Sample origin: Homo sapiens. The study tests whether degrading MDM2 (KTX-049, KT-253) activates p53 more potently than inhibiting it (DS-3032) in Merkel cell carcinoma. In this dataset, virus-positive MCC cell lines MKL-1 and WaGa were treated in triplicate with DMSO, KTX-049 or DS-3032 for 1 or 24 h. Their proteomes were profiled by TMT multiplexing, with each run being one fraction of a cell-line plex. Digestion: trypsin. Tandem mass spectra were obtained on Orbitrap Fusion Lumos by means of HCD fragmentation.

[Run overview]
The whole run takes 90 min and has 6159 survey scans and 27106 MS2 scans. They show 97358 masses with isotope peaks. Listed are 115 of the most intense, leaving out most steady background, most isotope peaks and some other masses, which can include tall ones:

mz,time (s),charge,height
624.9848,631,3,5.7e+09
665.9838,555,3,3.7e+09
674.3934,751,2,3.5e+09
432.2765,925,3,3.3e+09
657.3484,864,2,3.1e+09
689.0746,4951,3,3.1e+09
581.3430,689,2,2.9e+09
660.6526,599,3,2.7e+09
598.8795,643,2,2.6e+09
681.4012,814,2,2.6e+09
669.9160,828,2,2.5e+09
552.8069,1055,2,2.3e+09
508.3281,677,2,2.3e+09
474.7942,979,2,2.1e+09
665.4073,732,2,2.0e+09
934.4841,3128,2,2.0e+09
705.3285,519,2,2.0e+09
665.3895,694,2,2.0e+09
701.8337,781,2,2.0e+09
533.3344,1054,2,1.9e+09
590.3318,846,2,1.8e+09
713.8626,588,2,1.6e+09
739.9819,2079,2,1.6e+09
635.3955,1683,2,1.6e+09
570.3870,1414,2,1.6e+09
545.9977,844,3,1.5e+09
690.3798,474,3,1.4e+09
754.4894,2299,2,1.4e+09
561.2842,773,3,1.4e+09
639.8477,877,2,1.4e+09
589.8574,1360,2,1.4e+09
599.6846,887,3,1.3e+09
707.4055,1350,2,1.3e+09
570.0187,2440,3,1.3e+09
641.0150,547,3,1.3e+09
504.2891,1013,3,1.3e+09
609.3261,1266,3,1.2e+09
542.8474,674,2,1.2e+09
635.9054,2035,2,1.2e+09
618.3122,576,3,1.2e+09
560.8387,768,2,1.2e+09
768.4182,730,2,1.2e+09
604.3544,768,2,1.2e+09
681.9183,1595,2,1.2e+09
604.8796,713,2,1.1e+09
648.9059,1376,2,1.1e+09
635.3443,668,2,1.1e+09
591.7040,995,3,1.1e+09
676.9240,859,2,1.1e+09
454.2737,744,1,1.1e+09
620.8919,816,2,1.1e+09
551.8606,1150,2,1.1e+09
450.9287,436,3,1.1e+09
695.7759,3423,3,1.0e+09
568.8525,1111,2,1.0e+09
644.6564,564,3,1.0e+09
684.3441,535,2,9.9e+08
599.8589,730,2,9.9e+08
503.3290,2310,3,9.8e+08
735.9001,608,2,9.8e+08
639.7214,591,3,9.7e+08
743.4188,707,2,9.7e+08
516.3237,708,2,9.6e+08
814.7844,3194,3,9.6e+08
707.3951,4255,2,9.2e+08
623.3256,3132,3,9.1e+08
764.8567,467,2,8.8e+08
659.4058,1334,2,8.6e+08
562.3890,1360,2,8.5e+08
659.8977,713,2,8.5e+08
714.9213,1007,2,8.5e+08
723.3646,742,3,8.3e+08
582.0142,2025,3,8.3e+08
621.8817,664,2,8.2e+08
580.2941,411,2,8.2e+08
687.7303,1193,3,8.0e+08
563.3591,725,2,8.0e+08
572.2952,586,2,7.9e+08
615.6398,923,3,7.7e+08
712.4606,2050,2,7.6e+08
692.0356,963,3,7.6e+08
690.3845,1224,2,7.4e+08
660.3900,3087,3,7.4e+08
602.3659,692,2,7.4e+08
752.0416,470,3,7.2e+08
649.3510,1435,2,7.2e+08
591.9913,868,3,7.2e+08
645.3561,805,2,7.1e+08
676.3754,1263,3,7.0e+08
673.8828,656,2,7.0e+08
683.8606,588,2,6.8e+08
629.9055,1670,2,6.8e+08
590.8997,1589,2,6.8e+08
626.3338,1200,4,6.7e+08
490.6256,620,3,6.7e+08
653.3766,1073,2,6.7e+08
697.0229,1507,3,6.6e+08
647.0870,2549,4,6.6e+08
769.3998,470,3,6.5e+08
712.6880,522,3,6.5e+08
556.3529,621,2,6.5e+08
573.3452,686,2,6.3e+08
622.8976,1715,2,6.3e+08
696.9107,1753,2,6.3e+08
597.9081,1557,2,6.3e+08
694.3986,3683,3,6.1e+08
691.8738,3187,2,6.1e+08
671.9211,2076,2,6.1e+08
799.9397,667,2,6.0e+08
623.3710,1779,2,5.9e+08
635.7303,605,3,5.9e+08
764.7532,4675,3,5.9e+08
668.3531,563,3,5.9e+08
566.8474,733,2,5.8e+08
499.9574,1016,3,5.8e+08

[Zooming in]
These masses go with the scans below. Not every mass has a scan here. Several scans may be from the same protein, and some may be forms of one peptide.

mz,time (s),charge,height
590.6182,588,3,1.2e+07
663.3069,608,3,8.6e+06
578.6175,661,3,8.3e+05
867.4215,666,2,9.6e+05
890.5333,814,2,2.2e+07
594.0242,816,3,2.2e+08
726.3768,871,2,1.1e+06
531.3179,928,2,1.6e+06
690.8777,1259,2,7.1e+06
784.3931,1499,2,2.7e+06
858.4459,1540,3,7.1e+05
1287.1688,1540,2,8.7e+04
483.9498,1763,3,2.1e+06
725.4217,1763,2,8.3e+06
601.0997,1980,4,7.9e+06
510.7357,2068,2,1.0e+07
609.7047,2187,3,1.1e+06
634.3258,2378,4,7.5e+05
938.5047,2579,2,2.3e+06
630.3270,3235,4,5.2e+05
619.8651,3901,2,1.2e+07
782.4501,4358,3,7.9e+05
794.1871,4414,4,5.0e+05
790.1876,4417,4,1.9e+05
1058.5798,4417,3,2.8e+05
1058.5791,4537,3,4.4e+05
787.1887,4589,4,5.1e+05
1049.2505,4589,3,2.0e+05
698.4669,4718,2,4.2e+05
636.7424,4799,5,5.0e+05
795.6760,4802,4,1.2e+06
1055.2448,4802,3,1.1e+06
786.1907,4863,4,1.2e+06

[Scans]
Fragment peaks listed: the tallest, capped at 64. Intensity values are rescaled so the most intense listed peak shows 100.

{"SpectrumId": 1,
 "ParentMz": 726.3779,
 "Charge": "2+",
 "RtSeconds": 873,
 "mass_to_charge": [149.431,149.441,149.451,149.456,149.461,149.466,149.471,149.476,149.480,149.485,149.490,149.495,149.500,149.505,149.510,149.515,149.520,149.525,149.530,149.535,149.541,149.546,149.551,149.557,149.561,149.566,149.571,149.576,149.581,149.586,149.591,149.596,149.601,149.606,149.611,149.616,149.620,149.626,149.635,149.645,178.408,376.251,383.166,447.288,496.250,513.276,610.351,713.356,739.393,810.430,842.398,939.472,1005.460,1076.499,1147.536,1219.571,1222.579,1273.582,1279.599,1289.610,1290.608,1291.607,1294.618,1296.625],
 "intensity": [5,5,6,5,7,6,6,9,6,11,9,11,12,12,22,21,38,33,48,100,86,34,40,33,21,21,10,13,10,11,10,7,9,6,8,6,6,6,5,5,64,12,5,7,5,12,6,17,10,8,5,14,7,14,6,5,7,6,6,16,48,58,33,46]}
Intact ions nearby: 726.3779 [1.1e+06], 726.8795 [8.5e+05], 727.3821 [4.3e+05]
Hits: {"(+304.21)-AAYEAELGD(-18.01)AR": 0.35}
Fragment matches:
mz,ion
376.25,b1
383.17,y4-NH3
447.29,b2
496.25,y5-NH3
513.28,y5
610.35,b3
713.36,y7
739.39,b4
810.43,b5
842.40,y8
939.47,b6
1005.46,y9
1076.50,y10

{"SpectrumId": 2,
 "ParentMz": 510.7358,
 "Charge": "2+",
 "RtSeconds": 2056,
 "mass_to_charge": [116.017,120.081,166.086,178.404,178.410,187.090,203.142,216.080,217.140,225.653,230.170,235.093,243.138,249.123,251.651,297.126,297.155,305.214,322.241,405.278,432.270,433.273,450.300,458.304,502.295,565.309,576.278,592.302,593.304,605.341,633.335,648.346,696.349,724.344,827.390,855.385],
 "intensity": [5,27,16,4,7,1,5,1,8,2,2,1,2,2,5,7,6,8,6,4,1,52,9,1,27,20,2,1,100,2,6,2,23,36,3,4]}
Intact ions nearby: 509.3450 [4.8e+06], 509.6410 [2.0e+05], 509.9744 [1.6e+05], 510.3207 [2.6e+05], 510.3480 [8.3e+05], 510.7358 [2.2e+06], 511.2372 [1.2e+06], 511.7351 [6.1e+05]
Hits: none found

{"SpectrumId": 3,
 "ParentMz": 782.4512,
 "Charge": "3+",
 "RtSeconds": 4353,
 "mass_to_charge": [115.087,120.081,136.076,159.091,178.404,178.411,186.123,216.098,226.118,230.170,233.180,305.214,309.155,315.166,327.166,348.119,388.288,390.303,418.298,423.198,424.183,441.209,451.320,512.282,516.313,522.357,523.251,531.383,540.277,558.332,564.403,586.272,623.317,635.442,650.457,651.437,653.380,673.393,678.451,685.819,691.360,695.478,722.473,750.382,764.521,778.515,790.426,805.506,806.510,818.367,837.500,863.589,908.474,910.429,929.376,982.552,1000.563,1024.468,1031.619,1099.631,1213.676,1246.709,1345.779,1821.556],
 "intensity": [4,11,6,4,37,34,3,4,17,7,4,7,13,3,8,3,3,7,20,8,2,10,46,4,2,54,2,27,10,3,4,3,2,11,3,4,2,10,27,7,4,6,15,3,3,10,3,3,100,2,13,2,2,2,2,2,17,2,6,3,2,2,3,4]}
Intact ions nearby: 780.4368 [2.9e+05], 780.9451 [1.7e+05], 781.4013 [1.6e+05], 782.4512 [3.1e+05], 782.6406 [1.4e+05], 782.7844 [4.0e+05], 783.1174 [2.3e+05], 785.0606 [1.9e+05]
Hits: {"(+304.21)-ILFQPQTNVYDSLAK(+304.21)": 0.99}
Fragment matches:
mz,ion
120.08,imm(F)
136.08,imm(Y)
216.10,int TN
226.12,int QP
305.21,tag ion
309.16,int PQT-H2O
315.17,int TNV
327.17,int PQT
390.30,a1
418.30,b1
441.21,int PQTN
451.32,y1
522.36,y2
531.38,b2
540.28,int PQTNV
635.44,y3
650.46,a3
678.45,b3
722.47,y4
778.52,a4
806.51,b4
837.50,y5
982.55,y6-H2O
1000.56,y6
1031.62,b6
1099.63,y7
1213.68,y8
1246.71,b8
1345.78,b9

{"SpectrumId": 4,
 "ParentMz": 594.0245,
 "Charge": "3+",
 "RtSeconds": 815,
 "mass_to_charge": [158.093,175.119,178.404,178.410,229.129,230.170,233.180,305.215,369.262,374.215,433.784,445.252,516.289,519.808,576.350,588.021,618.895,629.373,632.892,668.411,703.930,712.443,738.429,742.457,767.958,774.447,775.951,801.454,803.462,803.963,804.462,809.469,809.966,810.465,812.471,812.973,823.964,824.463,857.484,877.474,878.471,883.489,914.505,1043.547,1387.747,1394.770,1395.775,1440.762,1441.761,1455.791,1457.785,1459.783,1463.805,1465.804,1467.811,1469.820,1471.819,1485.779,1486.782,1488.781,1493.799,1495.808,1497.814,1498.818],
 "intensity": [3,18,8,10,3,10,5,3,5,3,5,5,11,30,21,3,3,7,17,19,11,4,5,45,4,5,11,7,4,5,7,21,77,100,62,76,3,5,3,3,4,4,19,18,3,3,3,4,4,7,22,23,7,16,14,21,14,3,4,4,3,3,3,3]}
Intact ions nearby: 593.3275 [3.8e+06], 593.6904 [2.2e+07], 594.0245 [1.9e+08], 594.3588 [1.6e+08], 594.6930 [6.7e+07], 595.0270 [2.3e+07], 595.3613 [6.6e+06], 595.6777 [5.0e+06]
Hits: {"(+304.21)-K(+304.21)EGDLIAAQAR": 0.99}
Fragment matches:
mz,ion
158.09,y1-NH3
175.12,y1
229.13,y2-NH3
305.22,tag ion
369.26,b1++
374.22,y3
433.78,b2++
445.25,y4
516.29,y5
519.81,b4++
576.35,b5++
588.02,precursor-H2O+++
629.37,y6
632.89,b6++
668.41,b7++
703.93,b8++
742.46,y7
767.96,b9++
857.48,y8
914.51,y9
1043.55,y10

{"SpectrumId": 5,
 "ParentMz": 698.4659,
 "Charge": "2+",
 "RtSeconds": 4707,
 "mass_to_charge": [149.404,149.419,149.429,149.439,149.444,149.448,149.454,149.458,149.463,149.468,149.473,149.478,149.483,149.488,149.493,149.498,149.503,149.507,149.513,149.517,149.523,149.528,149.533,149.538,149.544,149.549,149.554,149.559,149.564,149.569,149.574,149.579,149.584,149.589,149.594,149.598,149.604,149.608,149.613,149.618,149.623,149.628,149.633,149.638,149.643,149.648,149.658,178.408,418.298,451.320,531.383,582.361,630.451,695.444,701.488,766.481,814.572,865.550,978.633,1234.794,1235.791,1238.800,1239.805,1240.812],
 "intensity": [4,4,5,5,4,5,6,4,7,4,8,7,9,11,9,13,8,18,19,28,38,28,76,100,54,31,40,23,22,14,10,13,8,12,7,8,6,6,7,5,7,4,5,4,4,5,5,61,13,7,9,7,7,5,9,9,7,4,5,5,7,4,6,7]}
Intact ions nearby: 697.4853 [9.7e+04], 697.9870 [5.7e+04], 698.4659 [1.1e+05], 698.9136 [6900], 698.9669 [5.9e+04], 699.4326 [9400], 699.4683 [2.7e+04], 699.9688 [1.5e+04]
Hits: {"(+304.21)-LIVALMK(+304.21)": 0.85, "(+304.21)-ILVAIMK(+304.21)": 0.05}
Fragment matches (best match):
mz,ion
418.30,b1
451.32,y1
531.38,b2
582.36,y2
630.45,b3
695.44,y3
701.49,b4
766.48,y4
814.57,b5
865.55,y5
978.63,y6

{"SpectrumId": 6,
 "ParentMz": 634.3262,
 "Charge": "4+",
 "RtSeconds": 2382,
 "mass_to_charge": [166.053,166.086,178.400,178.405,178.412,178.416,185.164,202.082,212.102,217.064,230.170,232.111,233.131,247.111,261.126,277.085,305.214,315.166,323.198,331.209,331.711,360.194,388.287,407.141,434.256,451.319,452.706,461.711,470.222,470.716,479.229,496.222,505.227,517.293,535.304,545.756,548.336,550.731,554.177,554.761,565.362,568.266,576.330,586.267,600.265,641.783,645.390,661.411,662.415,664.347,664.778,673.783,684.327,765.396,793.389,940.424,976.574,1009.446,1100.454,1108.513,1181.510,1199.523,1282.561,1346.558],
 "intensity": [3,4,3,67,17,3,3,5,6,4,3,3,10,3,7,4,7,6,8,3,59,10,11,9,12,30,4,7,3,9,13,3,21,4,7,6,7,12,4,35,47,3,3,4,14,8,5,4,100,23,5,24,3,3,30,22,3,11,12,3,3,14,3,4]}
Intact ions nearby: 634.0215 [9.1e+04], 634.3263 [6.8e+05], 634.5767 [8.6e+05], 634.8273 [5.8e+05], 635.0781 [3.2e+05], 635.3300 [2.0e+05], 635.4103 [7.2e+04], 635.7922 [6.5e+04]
Hits: {"(+304.21)-ETEEM(+15.99)C(+57.02)VM(+15.99)LVSNLPNK(+304.21)": 0.99}
Fragment matches:
mz,ion
202.08,int SN
212.10,int PN
233.13,int M(+15.99)L-CO
247.11,int VM(+15.99)
261.13,int M(+15.99)L
277.09,int EM(+15.99)
305.21,tag ion
315.17,int SNL
323.20,y3-NH3++
331.71,y3++
360.19,int VM(+15.99)L
407.14,int M(+15.99)C(+57.02)V
434.26,b1
451.32,y1
517.29,b2-H2O
535.30,b2
548.34,y2-NH3
554.18,int M(+15.99)C(+57.02)VM(+15.99)
565.36,y2
645.39,y3-NH3
662.42,y3
664.35,b3
765.40,a4
793.39,b4
940.42,b5
976.57,y6
1100.45,b6
1181.51,b7-H2O
1199.52,b7
1282.56,b8-CH4SO
1346.56,b8

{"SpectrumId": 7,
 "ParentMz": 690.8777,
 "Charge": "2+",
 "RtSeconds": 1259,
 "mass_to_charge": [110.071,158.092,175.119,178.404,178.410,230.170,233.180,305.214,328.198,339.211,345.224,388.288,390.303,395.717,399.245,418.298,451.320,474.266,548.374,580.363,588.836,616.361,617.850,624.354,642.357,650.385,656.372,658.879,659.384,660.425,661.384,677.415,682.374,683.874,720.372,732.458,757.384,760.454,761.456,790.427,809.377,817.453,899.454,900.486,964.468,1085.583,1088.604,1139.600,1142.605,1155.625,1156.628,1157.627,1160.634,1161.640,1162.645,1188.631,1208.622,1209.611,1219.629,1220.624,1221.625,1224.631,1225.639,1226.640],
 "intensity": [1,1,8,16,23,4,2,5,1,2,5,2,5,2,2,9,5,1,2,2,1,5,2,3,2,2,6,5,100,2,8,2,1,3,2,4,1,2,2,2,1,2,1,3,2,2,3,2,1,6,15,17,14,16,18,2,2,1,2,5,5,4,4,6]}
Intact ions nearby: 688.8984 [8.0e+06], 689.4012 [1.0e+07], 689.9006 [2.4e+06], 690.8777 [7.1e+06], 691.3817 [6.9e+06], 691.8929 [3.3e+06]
Hits: {"(+304.21)-IQDVM(+15.99)EGLR": 0.90}
Fragment matches:
mz,ion
158.09,y1-NH3
175.12,y1
305.21,tag ion
328.20,y3-NH3
345.22,y3
390.30,a1
418.30,b1
474.27,y4
656.37,y6-CH4SO
658.88,precursor-CH4SO++
661.38,b3
720.37,y6
732.46,a4
760.45,b4
899.45,y8-CH4SO
1188.63,b8-H2O

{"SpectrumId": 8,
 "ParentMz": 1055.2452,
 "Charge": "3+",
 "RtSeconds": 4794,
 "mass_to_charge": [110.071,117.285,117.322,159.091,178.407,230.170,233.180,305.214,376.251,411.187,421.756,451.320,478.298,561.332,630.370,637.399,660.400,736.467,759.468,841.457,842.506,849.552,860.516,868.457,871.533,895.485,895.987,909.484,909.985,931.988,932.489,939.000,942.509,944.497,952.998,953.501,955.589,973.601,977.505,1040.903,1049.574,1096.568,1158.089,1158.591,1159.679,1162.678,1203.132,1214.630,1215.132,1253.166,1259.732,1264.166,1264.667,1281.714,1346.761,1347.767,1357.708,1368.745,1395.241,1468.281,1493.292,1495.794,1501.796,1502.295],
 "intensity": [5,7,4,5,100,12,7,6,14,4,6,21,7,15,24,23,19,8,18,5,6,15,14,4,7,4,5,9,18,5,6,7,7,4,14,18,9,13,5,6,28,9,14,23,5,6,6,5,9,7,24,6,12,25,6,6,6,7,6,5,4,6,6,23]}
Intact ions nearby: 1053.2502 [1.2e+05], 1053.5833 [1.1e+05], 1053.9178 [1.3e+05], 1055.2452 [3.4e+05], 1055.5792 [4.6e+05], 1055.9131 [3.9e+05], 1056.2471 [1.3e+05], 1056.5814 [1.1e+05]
Hits: not identified

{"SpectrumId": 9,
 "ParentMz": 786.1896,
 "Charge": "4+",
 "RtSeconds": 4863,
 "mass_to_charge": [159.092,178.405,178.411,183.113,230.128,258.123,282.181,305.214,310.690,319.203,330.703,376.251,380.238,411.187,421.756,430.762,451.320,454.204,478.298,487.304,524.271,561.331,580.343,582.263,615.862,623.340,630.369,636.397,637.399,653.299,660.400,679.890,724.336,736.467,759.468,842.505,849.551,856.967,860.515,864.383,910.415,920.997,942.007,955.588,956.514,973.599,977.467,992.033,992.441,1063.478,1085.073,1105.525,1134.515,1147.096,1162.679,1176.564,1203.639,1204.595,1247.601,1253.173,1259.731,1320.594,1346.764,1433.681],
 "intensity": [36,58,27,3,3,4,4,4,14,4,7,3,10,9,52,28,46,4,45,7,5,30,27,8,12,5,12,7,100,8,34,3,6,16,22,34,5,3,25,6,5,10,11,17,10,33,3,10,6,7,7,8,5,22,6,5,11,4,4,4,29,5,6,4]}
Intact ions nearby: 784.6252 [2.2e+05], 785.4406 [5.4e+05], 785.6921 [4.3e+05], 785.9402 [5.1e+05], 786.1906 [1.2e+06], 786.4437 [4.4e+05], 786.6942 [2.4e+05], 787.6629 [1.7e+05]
Hits: {"(+304.21)-AGQVVTIWAAGAGATHSPPTDLVWK(+304.21)": 0.99}
Fragment matches:
mz,ion
159.09,imm(W)
230.13,int WA-CO
258.12,int WA
305.21,tag ion
310.69,y2-NH3++
319.20,y2++
376.25,b1
411.19,int PPTD
451.32,y1
524.27,int PPTDL
561.33,b3
623.34,int PPTDLV
630.37,y8++
637.40,y2
660.40,b4
736.47,y3
759.47,b5
842.51,b6-H2O
849.55,y4
856.97,y13++
860.52,b6
921.00,y15++
942.01,b17++
955.59,b7-H2O
956.51,y16++
973.60,b7
992.03,y17++
1085.07,y18++
1147.10,b21++
1162.68,y7
1203.64,b22++
1253.17,b23++
1259.73,y8
1346.76,y9

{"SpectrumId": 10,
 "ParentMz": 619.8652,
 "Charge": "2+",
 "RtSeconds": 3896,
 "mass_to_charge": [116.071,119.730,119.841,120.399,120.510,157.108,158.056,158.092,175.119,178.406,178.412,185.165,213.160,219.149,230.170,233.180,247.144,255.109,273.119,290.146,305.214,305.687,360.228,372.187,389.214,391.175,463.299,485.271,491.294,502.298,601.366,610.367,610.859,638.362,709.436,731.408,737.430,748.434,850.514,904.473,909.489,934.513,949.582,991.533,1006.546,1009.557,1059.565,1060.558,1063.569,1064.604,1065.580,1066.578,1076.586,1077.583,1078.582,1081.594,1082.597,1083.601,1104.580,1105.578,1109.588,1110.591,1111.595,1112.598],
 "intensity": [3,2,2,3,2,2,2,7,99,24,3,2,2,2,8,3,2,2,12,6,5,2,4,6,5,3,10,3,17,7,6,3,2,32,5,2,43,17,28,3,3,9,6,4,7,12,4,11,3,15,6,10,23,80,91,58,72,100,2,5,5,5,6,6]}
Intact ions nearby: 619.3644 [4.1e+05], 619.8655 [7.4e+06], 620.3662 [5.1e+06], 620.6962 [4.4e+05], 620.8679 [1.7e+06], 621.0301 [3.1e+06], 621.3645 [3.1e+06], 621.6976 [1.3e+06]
Hits: {"(+304.21)-WFVLVDR": 0.99}
Fragment matches:
mz,ion
157.11,y1-H2O
158.09,y1-NH3
175.12,y1
273.12,y2-NH3
290.15,y2
305.21,tag ion
360.23,int FVL
372.19,y3-NH3
389.21,y3
463.30,a1
485.27,y4-NH3
491.29,b1
502.30,y4
601.37,y5
610.37,a2
610.86,precursor-H2O++
638.36,b2
709.44,a3
731.41,y6-NH3
737.43,b3
748.43,y6
850.51,b4
949.58,b5
1064.60,b6

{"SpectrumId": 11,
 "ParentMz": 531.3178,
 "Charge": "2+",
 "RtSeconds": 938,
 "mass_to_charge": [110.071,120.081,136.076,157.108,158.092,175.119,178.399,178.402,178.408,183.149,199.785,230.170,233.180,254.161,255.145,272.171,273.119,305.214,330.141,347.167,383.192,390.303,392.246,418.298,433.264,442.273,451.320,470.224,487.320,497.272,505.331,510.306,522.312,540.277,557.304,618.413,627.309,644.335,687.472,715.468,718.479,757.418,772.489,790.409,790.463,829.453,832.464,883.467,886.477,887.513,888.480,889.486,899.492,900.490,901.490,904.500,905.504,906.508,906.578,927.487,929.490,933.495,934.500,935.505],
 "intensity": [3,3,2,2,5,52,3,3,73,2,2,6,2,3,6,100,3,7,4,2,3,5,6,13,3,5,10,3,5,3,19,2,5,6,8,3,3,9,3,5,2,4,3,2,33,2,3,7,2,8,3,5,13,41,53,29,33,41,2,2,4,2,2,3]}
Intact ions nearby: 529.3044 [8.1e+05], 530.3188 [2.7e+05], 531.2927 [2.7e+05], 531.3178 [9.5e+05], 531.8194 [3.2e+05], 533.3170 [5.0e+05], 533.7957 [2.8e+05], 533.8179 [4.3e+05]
Hits: {"(+304.21)-ISPLGDR": 0.35, "(+304.21)-LSPLGDR": 0.35}
Fragment matches (best match):
mz,ion
157.11,y1-H2O
158.09,y1-NH3
175.12,y1
273.12,y2-NH3
305.21,tag ion
330.14,y3-NH3
347.17,y3
383.19,int PLGD
390.30,a1
418.30,b1
487.32,b2-H2O
505.33,b2
522.31,precursor-H2O++
540.28,y5-NH3
557.30,y5
627.31,y6-NH3
644.34,y6
687.47,a4
715.47,b4
772.49,b5
887.51,b6

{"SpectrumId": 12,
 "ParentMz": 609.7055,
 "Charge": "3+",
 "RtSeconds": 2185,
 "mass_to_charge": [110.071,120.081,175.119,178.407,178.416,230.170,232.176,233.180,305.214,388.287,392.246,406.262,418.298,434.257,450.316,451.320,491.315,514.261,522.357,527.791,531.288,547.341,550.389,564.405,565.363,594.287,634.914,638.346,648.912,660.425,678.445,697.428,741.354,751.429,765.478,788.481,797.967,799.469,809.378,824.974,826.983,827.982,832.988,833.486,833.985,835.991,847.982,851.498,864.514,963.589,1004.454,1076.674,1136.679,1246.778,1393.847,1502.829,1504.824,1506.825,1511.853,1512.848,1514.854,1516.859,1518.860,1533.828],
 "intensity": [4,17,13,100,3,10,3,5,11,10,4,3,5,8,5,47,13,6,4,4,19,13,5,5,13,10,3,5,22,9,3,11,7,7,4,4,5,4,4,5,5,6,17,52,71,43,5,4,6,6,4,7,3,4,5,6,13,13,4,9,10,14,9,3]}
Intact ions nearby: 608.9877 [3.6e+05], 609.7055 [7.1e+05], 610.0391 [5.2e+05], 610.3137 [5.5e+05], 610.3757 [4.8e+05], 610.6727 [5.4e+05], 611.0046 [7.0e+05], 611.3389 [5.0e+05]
Hits: {"(+304.21)-EFGLLK(+304.21)PTSAR": 0.99}
Fragment matches:
mz,ion
120.08,imm(F)
175.12,y1
305.21,tag ion
406.26,a1
434.26,b1
514.26,y5-NH3
531.29,y5
638.35,b3
648.91,b6++
751.43,b4
864.51,b5
963.59,y6
1076.67,y7
1246.78,y9

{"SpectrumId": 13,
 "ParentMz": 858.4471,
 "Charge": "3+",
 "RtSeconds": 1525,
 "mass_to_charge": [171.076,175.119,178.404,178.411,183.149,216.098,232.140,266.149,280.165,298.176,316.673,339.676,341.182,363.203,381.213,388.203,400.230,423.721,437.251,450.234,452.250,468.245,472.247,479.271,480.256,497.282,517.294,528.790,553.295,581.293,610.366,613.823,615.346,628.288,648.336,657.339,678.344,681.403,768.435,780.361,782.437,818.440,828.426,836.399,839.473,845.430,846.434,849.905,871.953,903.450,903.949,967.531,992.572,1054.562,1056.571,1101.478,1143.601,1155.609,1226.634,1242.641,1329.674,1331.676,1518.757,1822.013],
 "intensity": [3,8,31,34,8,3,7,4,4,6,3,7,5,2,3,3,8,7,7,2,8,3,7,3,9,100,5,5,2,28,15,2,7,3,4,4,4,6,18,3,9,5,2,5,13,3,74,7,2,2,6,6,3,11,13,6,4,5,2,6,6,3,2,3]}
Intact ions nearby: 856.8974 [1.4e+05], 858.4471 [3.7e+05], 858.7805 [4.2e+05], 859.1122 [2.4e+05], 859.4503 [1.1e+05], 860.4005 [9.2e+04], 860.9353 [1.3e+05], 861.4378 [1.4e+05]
Hits: {"(+304.21)-M(+15.99)EPPAPLSTSSTSQASALPPAGR": 0.99}
Fragment matches:
mz,ion
175.12,y1
216.10,int SQ
232.14,y2
266.15,int PPA
280.17,int PLS-H2O
298.18,int PLS
363.20,int PPAP
400.23,y4
452.25,b1
480.26,y5-NH3
497.28,y5
517.29,b2-CH4SO
553.30,a2
581.29,b2
610.37,y6
678.34,b3
681.40,y7
768.44,y8
782.44,b5-CH4SO
818.44,a5
828.43,b5-H2O
839.47,y9
846.43,b5
967.53,y10
992.57,b7-CH4SO
1054.56,y11
1056.57,b7
1143.60,b8
1155.61,y12
1226.63,b9-H2O
1242.64,y13
1329.67,y14
1331.68,b10

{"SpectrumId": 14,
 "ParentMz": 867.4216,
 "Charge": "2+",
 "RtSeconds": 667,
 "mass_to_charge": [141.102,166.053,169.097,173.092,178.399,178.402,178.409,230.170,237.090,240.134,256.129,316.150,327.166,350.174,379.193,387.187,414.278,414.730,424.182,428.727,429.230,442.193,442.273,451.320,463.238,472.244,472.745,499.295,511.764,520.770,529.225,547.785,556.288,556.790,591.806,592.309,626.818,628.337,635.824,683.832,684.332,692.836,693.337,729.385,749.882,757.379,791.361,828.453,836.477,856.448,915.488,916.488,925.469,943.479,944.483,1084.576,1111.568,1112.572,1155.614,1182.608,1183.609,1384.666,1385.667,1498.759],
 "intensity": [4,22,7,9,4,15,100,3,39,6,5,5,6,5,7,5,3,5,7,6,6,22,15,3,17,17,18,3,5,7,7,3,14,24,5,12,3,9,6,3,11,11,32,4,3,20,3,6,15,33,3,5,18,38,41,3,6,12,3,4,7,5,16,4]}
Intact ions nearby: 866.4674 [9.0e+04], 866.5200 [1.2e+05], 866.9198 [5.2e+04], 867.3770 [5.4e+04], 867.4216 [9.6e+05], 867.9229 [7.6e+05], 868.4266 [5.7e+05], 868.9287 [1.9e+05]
Hits: {"(+304.21)-HGEEVSPAASDLAM(+15.99)": 0.99}
Fragment matches:
mz,ion
166.05,y1
173.09,y2-CH4SO
237.09,y2
240.13,int PAA
256.13,int SPA
316.15,int EVS
327.17,int SPAA
350.17,y3
387.19,int ASDL
414.28,a1
442.19,int PAASD
442.27,b1
499.30,b2
511.76,b7-H2O++
520.77,b7++
556.29,b8++
591.81,b9++
628.34,b3
683.83,b11-H2O++
692.84,b11++
729.39,a4
757.38,b4
791.36,y8
828.45,a5
856.45,b5
915.49,a6
925.47,b6-H2O
943.48,b6
944.48,b6 13C
1111.57,b8
1182.61,b9
1384.67,b11

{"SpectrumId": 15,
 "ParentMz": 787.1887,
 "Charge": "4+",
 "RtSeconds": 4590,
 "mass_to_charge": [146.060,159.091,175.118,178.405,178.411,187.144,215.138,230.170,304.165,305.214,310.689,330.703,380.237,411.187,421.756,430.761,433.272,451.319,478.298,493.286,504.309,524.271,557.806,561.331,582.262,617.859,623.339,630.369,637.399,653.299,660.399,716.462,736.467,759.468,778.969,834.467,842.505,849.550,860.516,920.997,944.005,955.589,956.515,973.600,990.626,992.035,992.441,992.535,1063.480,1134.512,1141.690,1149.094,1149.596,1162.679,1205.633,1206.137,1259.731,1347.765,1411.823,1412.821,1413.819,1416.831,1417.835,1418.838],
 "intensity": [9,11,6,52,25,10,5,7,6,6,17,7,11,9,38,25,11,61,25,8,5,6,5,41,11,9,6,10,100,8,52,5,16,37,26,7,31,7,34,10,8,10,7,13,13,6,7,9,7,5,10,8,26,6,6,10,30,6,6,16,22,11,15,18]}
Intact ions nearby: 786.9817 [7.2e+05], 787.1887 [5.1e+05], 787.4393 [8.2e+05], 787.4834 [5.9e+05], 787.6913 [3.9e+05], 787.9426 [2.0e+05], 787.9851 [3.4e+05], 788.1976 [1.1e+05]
Relative to scan 9, this peptide measures about 4.00 Da heavier. The peaks in common include that scan's y3, y4, y7, y8, y8++, y15++, y16++ and y17++. Shifted by that mass, divided by the ion's charge: that scan's b17++ to 944.01, b21++ to 1149.09, b22++ to 1205.63.
Hits: {"(+304.21)-AGQVVTIW(+3.99)AAGAGATHSPPTDLVWK(+304.21)": 0.90}
Fragment matches:
mz,ion
159.09,imm(W)
187.14,int TI-CO
215.14,int TI
304.17,int IW(+3.99)
305.21,tag ion
310.69,y2-NH3++
411.19,int PPTD
433.27,b2
451.32,y1
524.27,int PPTDL
561.33,b3
623.34,int PPTDLV
630.37,y8++
637.40,y2
660.40,b4
736.47,y3
759.47,b5
842.51,b6-H2O
849.55,y4
860.52,b6
921.00,y15++
944.01,b17++
955.59,b7-H2O
956.52,y16++
973.60,b7
992.04,y17++
992.54,b18++
1149.09,b21++
1162.68,y7
1205.63,b22++
1206.14,b22++ 13C
1259.73,y8

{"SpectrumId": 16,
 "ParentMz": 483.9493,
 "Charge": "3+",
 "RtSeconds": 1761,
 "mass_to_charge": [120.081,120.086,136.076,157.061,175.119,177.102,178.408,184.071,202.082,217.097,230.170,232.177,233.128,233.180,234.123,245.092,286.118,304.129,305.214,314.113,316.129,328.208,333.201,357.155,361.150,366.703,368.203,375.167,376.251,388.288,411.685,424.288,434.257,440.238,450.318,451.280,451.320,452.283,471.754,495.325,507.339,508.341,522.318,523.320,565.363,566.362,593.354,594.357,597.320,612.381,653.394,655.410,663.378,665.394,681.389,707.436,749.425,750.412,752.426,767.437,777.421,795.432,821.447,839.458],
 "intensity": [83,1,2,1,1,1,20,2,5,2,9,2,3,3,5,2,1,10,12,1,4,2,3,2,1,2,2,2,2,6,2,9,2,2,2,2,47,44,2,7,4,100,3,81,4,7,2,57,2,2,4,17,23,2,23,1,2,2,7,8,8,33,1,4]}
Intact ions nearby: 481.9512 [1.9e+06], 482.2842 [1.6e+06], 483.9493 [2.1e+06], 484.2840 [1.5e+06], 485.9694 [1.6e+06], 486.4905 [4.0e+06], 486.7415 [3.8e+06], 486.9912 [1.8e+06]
Hits: {"(+304.21)-FAASNFGK(+304.21)": 0.99}
Fragment matches:
mz,ion
120.08,imm(F)
184.07,int SN-H2O
202.08,int SN
305.21,tag ion
328.21,y3++
424.29,a1
451.32,y1
452.28,b1
495.33,a2
508.34,y2
523.32,b2
566.36,a3
594.36,b3
653.39,a4
655.41,y3
663.38,b4-H2O
681.39,b4
752.43,y4-NH3
767.44,a5
777.42,b5-H2O
795.43,b5
839.46,y5-NH3

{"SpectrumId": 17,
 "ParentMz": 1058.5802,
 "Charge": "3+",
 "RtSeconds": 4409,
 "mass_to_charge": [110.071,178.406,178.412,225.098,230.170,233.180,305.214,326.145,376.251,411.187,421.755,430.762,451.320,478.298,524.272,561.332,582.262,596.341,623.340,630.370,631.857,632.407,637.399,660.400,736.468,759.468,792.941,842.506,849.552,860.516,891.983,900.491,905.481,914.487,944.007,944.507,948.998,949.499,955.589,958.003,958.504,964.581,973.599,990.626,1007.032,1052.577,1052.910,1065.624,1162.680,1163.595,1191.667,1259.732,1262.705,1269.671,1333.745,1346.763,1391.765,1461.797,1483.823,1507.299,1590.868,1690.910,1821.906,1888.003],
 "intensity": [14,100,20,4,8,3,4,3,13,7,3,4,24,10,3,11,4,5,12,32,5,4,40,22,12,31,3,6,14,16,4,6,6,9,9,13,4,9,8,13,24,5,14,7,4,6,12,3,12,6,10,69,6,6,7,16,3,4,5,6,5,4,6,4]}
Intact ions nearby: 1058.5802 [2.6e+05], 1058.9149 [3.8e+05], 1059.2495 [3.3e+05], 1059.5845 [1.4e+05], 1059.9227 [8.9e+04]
Compared with scan 9, the neutral mass is about 31.99 Da heavier. The peaks in common include scan 9's y1, y2, y3, y4, y7, y8, y8++ and y9. Moved by the same mass, divided by the ion's charge: that scan's b17++ to 958.00.
Hits: {"(+304.21)-AGQVVTIW(+31.99)AAGAGATHSPPTDLVWK(+304.21)": 0.90}
Fragment matches:
mz,ion
110.07,imm(H)
225.10,int HS
305.21,tag ion
326.15,int THS
376.25,b1
411.19,int PPTD
451.32,y1
524.27,int PPTDL
561.33,b3
623.34,int PPTDLV
630.37,y8++
632.41,a4
637.40,y2
660.40,b4
736.47,y3
759.47,b5
792.94,y11++
842.51,b6-H2O
849.55,y4
860.52,b6
905.48,b16-H2O++
914.49,b16++
949.00,b17-H2O++
949.50,b17-NH3++
955.59,b7-H2O
958.00,b17++
958.50,b17++ 13C
964.58,y5
973.60,b7
1052.58,precursor-H2O+++
1052.91,precursor-NH3+++
1065.62,y6
1162.68,y7
1191.67,b8
1259.73,y8
1262.71,b9
1333.75,b10
1346.76,y9
1461.80,b12
1483.82,y10
1690.91,b15

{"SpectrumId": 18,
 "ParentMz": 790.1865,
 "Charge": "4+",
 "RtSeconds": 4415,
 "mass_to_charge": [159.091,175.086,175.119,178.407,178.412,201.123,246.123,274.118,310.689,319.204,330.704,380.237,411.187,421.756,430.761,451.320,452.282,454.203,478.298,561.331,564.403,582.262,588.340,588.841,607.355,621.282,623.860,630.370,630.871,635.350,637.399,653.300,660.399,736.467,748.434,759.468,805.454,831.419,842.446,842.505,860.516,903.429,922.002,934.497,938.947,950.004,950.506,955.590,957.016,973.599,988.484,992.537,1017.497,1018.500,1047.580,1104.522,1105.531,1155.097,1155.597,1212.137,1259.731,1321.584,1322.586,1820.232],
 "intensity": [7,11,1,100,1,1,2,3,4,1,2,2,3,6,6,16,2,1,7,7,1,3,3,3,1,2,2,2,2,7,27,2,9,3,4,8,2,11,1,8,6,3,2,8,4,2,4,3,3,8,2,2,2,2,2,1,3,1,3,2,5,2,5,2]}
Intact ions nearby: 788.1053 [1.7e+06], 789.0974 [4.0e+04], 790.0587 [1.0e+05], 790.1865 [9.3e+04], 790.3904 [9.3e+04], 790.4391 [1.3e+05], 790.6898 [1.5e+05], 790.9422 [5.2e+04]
Hits: {"(+304.21)-AGQVVTIW(+15.99)AAGAGATHSPPTDLVWK(+304.21)": 0.40}
Fragment matches:
mz,ion
159.09,imm(W)
310.69,y2-NH3++
319.20,y2++
411.19,int PPTD
451.32,y1
561.33,b3
630.37,y8++
630.87,y8++ 13C
637.40,y2
660.40,b4
736.47,y3
759.47,b5
842.51,b6-H2O
860.52,b6
950.00,b17++
950.51,b17++ 13C
955.59,b7-H2O
973.60,b7
1155.10,b21++
1155.60,b21++ 13C
1259.73,y8

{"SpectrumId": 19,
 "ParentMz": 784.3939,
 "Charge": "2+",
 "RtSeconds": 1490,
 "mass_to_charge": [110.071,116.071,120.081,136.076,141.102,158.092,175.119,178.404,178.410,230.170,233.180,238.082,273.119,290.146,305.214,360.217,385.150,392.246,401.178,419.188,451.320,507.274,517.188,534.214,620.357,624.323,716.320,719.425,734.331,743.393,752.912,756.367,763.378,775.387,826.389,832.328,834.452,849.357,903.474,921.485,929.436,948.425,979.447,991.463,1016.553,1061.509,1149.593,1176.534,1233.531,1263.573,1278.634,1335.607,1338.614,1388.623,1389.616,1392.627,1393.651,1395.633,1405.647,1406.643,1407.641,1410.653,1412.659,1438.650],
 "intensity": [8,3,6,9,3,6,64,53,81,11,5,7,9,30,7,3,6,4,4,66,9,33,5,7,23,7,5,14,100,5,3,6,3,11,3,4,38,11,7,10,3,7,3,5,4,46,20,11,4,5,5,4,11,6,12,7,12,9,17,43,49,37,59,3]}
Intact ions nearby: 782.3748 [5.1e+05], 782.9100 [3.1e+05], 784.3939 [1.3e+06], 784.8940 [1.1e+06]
Hits: {"(+304.21)-SDIVDSLDEDR": 0.99}
Fragment matches:
mz,ion
158.09,y1-NH3
175.12,y1
273.12,y2-NH3
290.15,y2
305.21,tag ion
392.25,b1
401.18,y3-H2O
419.19,y3
507.27,b2
517.19,y4-NH3
534.21,y4
620.36,b3
716.32,y6-H2O
719.43,b4
734.33,y6
775.39,precursor-H2O++
832.33,y7-NH3
834.45,b5
849.36,y7
903.47,b6-H2O
921.49,b6
948.43,y8
1016.55,b7-H2O
1061.51,y9
1149.59,b8
1176.53,y10
1278.63,b9
1393.65,b10

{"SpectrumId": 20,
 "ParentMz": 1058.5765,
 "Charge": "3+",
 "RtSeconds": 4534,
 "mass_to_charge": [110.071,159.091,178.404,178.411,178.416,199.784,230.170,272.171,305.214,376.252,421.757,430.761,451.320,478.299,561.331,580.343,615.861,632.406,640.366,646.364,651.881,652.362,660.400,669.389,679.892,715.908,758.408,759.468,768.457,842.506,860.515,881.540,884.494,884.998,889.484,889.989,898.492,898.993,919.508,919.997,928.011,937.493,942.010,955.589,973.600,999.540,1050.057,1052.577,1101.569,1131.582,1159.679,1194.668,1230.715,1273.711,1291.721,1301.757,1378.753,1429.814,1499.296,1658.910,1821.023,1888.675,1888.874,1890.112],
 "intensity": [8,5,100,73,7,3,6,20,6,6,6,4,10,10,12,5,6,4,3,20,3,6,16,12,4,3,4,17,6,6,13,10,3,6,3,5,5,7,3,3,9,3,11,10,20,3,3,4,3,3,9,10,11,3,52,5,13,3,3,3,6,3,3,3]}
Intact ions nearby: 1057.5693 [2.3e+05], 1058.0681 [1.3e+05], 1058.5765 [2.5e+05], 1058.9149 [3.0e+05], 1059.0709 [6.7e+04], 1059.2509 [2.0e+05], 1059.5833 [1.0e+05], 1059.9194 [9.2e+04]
Same precursor as scan 17, but 2 min later. A modification may sit on another residue here, which would move the fragments between the two sites. Shared peaks include that scan's b1, b3, b4, b5, b6, b7 and y1.
Hits: {"(+304.21)-AGQVVTIWAAGAGATHSPPTDLVW(+31.99)K(+304.21)": 0.90}
Fragment matches:
mz,ion
110.07,imm(H)
159.09,imm(W)
305.21,tag ion
376.25,b1
451.32,y1
561.33,b3
632.41,a4
646.36,y8++
652.36,y2-NH3
660.40,b4
669.39,y2
758.41,y10++
759.47,b5
768.46,y3
842.51,b6-H2O
860.52,b6
881.54,y4
889.48,b16-H2O++
889.99,b16-H2O++ 13C
898.49,b16++
898.99,b16++ 13C
942.01,b17++
955.59,b7-H2O
973.60,b7
1052.58,precursor-H2O+++
1159.68,b8
1194.67,y7
1230.72,b9
1273.71,y8-H2O
1291.72,y8
1301.76,b10
1378.75,y9
1429.81,b12
1658.91,b15

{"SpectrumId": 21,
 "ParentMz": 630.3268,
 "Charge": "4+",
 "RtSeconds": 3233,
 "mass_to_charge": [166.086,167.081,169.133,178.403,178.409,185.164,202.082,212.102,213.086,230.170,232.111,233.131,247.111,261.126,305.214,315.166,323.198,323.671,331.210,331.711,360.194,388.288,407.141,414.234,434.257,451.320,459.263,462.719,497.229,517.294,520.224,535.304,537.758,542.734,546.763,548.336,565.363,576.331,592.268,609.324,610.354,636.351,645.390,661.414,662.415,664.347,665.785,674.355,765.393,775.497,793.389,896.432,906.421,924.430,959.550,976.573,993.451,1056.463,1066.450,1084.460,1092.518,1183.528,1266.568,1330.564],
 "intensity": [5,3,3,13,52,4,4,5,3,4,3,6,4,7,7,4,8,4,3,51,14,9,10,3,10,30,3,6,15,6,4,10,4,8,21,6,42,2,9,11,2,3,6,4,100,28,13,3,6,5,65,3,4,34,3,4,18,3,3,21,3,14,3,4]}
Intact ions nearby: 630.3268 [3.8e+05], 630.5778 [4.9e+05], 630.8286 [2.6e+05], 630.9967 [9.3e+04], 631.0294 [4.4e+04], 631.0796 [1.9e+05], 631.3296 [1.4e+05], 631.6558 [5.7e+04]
Against scan 6, the neutral mass is about 16.00 Da lighter. Recurring here: that scan's b2, b3, b4, y1, y2, y3, y3++ and y6. Shifted by that mass: scan 6's b5 to 924.43, b6 to 1084.46, b7 to 1183.53, b8 to 1330.56.
Hits: {"(+304.21)-ETEEMC(+57.02)VM(+15.99)LVSNLPNK(+304.21)": 0.99}
Fragment matches:
mz,ion
202.08,int SN
212.10,int PN
233.13,int M(+15.99)L-CO
247.11,int VM(+15.99)
261.13,int M(+15.99)L
305.21,tag ion
315.17,int SNL
323.20,y3-NH3++
331.71,y3++
360.19,int VM(+15.99)L
407.14,int C(+57.02)VM(+15.99)
414.23,int LVSN
434.26,b1
451.32,y1
459.26,int VM(+15.99)LV
517.29,b2-H2O
520.22,int C(+57.02)VM(+15.99)L
535.30,b2
548.34,y2-NH3
565.36,y2
636.35,a3
645.39,y3-NH3
662.42,y3
664.35,b3
765.39,a4
775.50,y4
793.39,b4
896.43,a5
906.42,b5-H2O
924.43,b5
959.55,y6-NH3
976.57,y6
1056.46,a6
1066.45,b6-H2O
1084.46,b6
1183.53,b7
1266.57,b8-CH4SO
1330.56,b8

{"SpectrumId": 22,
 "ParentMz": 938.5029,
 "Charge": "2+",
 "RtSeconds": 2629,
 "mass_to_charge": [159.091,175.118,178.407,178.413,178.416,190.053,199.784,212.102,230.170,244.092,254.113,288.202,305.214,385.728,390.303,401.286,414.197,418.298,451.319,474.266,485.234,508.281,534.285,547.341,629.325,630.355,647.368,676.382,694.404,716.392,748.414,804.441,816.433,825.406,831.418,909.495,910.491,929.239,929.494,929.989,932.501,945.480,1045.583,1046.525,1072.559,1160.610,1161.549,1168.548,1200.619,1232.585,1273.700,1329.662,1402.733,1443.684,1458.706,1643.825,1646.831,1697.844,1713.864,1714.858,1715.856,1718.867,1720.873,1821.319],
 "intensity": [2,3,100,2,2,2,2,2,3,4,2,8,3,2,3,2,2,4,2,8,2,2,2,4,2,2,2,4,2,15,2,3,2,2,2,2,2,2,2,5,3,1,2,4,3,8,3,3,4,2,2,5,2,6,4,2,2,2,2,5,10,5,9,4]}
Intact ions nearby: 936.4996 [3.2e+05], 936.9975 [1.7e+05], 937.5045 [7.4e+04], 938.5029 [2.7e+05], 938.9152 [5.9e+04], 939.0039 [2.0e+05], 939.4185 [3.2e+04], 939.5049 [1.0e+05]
Hits: {"(+304.21)-LEEQQLDIEGELR": 0.99}
Fragment matches:
mz,ion
175.12,y1
288.20,y2
305.21,tag ion
390.30,a1
418.30,b1
474.27,y4
485.23,int QQLD
547.34,b2
676.38,b3
716.39,y6
804.44,b4
831.42,y7
929.49,precursor-H2O++
929.99,precursor-NH3++
932.50,b5
1045.58,b6
1072.56,y9
1160.61,b7
1200.62,y10
1273.70,b8
1329.66,y11
1402.73,b9
1458.71,y12

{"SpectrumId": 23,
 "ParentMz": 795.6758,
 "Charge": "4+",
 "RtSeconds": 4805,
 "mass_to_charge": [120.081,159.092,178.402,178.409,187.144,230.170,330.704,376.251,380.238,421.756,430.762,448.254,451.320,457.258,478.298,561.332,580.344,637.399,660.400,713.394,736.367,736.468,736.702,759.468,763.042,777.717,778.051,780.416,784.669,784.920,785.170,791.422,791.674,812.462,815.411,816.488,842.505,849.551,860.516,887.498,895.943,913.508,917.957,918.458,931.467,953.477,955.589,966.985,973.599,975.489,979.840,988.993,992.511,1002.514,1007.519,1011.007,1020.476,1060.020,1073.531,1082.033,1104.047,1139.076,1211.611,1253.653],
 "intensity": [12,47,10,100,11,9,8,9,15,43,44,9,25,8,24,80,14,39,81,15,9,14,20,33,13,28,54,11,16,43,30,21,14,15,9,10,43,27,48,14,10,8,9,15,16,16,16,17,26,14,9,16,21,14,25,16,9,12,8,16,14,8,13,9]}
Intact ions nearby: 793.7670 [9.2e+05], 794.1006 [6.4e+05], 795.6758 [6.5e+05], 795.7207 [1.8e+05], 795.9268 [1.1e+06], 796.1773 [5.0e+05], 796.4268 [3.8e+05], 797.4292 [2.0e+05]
Relative to scan 9, the neutral mass is about 37.94 Da heavier. The peaks in common include scan 9's b4, b5, b6, b7, y1, y2, y3 and y4. Moved by the same mass, divided by the ion's charge: scan 9's y16++ to 975.49, y17++ to 1011.01, y18++ to 1104.05.
Hits: {"(+304.21)-AGQVVTIWAAGAGATHSPPTDLVWK(+304.21) + a calcium ion in place of two protons (+37.947 Da) (site open)": 0.90}
Fragment matches:
mz,ion
159.09,imm(W)
376.25,b1
451.32,y1
561.33,b3
637.40,y2
660.40,b4
736.37,y18+++
736.47,y3
736.70,y18+++ 13C
759.47,b5
791.42,precursor-NH3++++
791.67,precursor-NH3++++ 13C
842.51,b6-H2O
849.55,y4
860.52,b6
955.59,b7-H2O
973.60,b7
975.49,y16++
1011.01,y17++
1104.05,y18++

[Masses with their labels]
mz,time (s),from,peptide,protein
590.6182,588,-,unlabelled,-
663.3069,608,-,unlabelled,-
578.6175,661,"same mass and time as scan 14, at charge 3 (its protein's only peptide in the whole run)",(+304.21)-HGEEVSPAASDLAM(+15.99),MTSS2 (rests on one peptide)
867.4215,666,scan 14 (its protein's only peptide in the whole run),(+304.21)-HGEEVSPAASDLAM(+15.99),MTSS2 (rests on one peptide)
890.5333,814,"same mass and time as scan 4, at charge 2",(+304.21)-K(+304.21)EGDLIAAQAR,LMNA
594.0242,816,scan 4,(+304.21)-K(+304.21)EGDLIAAQAR,LMNA
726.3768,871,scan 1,(+304.21)-AAYEAELGD(-18.01)AR (only a guess),"LMNA, if the peptide is right"
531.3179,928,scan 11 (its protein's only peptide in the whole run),(+304.21)-ISPLGDR (only a guess),"FAM156A (or a close relative), if the peptide is right (rests on one peptide)"
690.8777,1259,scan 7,(+304.21)-IQDVM(+15.99)EGLR,PLEKHA6
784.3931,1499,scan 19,(+304.21)-SDIVDSLDEDR,MICALL2
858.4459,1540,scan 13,(+304.21)-M(+15.99)EPPAPLSTSSTSQASALPPAGR,MICALL2
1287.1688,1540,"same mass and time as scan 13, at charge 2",(+304.21)-M(+15.99)EPPAPLSTSSTSQASALPPAGR,MICALL2
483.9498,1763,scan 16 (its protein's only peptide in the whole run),(+304.21)-FAASNFGK(+304.21),UNC13A (or a close relative) (rests on one peptide)
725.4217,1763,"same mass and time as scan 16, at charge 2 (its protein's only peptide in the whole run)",(+304.21)-FAASNFGK(+304.21),UNC13A (or a close relative) (rests on one peptide)
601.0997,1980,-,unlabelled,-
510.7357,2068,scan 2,unlabelled,-
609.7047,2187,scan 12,(+304.21)-EFGLLK(+304.21)PTSAR,ZNF638
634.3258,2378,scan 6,(+304.21)-ETEEM(+15.99)C(+57.02)VM(+15.99)LVSNLPNK(+304.21),ZNF638
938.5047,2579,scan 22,(+304.21)-LEEQQLDIEGELR,MICALL2
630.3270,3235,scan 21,(+304.21)-ETEEMC(+57.02)VM(+15.99)LVSNLPNK(+304.21),ZNF638
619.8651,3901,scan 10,(+304.21)-WFVLVDR,PLEKHA6
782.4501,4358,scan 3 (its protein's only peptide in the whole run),(+304.21)-ILFQPQTNVYDSLAK(+304.21),SEC24D (rests on one peptide)
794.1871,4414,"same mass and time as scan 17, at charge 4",(+304.21)-AGQVVTIW(+31.99)AAGAGATHSPPTDLVWK(+304.21),LMNA
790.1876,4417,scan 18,(+304.21)-AGQVVTIW(+15.99)AAGAGATHSPPTDLVWK(+304.21) (only a guess),"LMNA, if the peptide is right"
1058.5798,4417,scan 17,(+304.21)-AGQVVTIW(+31.99)AAGAGATHSPPTDLVWK(+304.21),LMNA
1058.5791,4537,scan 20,(+304.21)-AGQVVTIWAAGAGATHSPPTDLVW(+31.99)K(+304.21),LMNA
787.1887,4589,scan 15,(+304.21)-AGQVVTIW(+3.99)AAGAGATHSPPTDLVWK(+304.21),LMNA
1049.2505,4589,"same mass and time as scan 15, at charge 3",(+304.21)-AGQVVTIW(+3.99)AAGAGATHSPPTDLVWK(+304.21),LMNA
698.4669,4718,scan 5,(+304.21)-LIVALMK(+304.21),ANXA5 (or a close relative)
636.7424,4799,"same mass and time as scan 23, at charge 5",(+304.21)-AGQVVTIWAAGAGATHSPPTDLVWK(+304.21) with a calcium ion in place of two protons (+37.947 Da) (unlocalised),LMNA
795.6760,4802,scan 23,"(+304.21)-AGQVVTIWAAGAGATHSPPTDLVWK(+304.21) and a calcium ion in place of two protons (+37.947 Da), position not fixed by the fragments",LMNA
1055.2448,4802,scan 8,unlabelled,-
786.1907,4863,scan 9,(+304.21)-AGQVVTIWAAGAGATHSPPTDLVWK(+304.21),LMNA

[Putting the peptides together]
- Scans 4, 9, 15, 17, 20 and 23: 2 peptides of Prelamin-A/C (LMNA, P02545). These scans cover residues 123-133 and 491-515 of its 664 residues. Scans 1 and 18 may belong here too.
- Scans 6, 12 and 21: 2 peptides of Zinc finger protein 638 (ZNF638, Q14966). These scans cover residues 900-915 and 1436-1446 of its 1978 residues.
- Scans 7 and 10: 2 peptides of Pleckstrin homology domain-containing family A member 6 (PLEKHA6, Q9Y2H5). These scans cover residues 81-87 and 655-663 of its 1048 residues.
- Scans 13, 19 and 22: 3 peptides of MICAL-like protein 2 (MICALL2, Q8IY33). These scans cover residues 514-536, 807-819 and 852-862 of its 904 residues.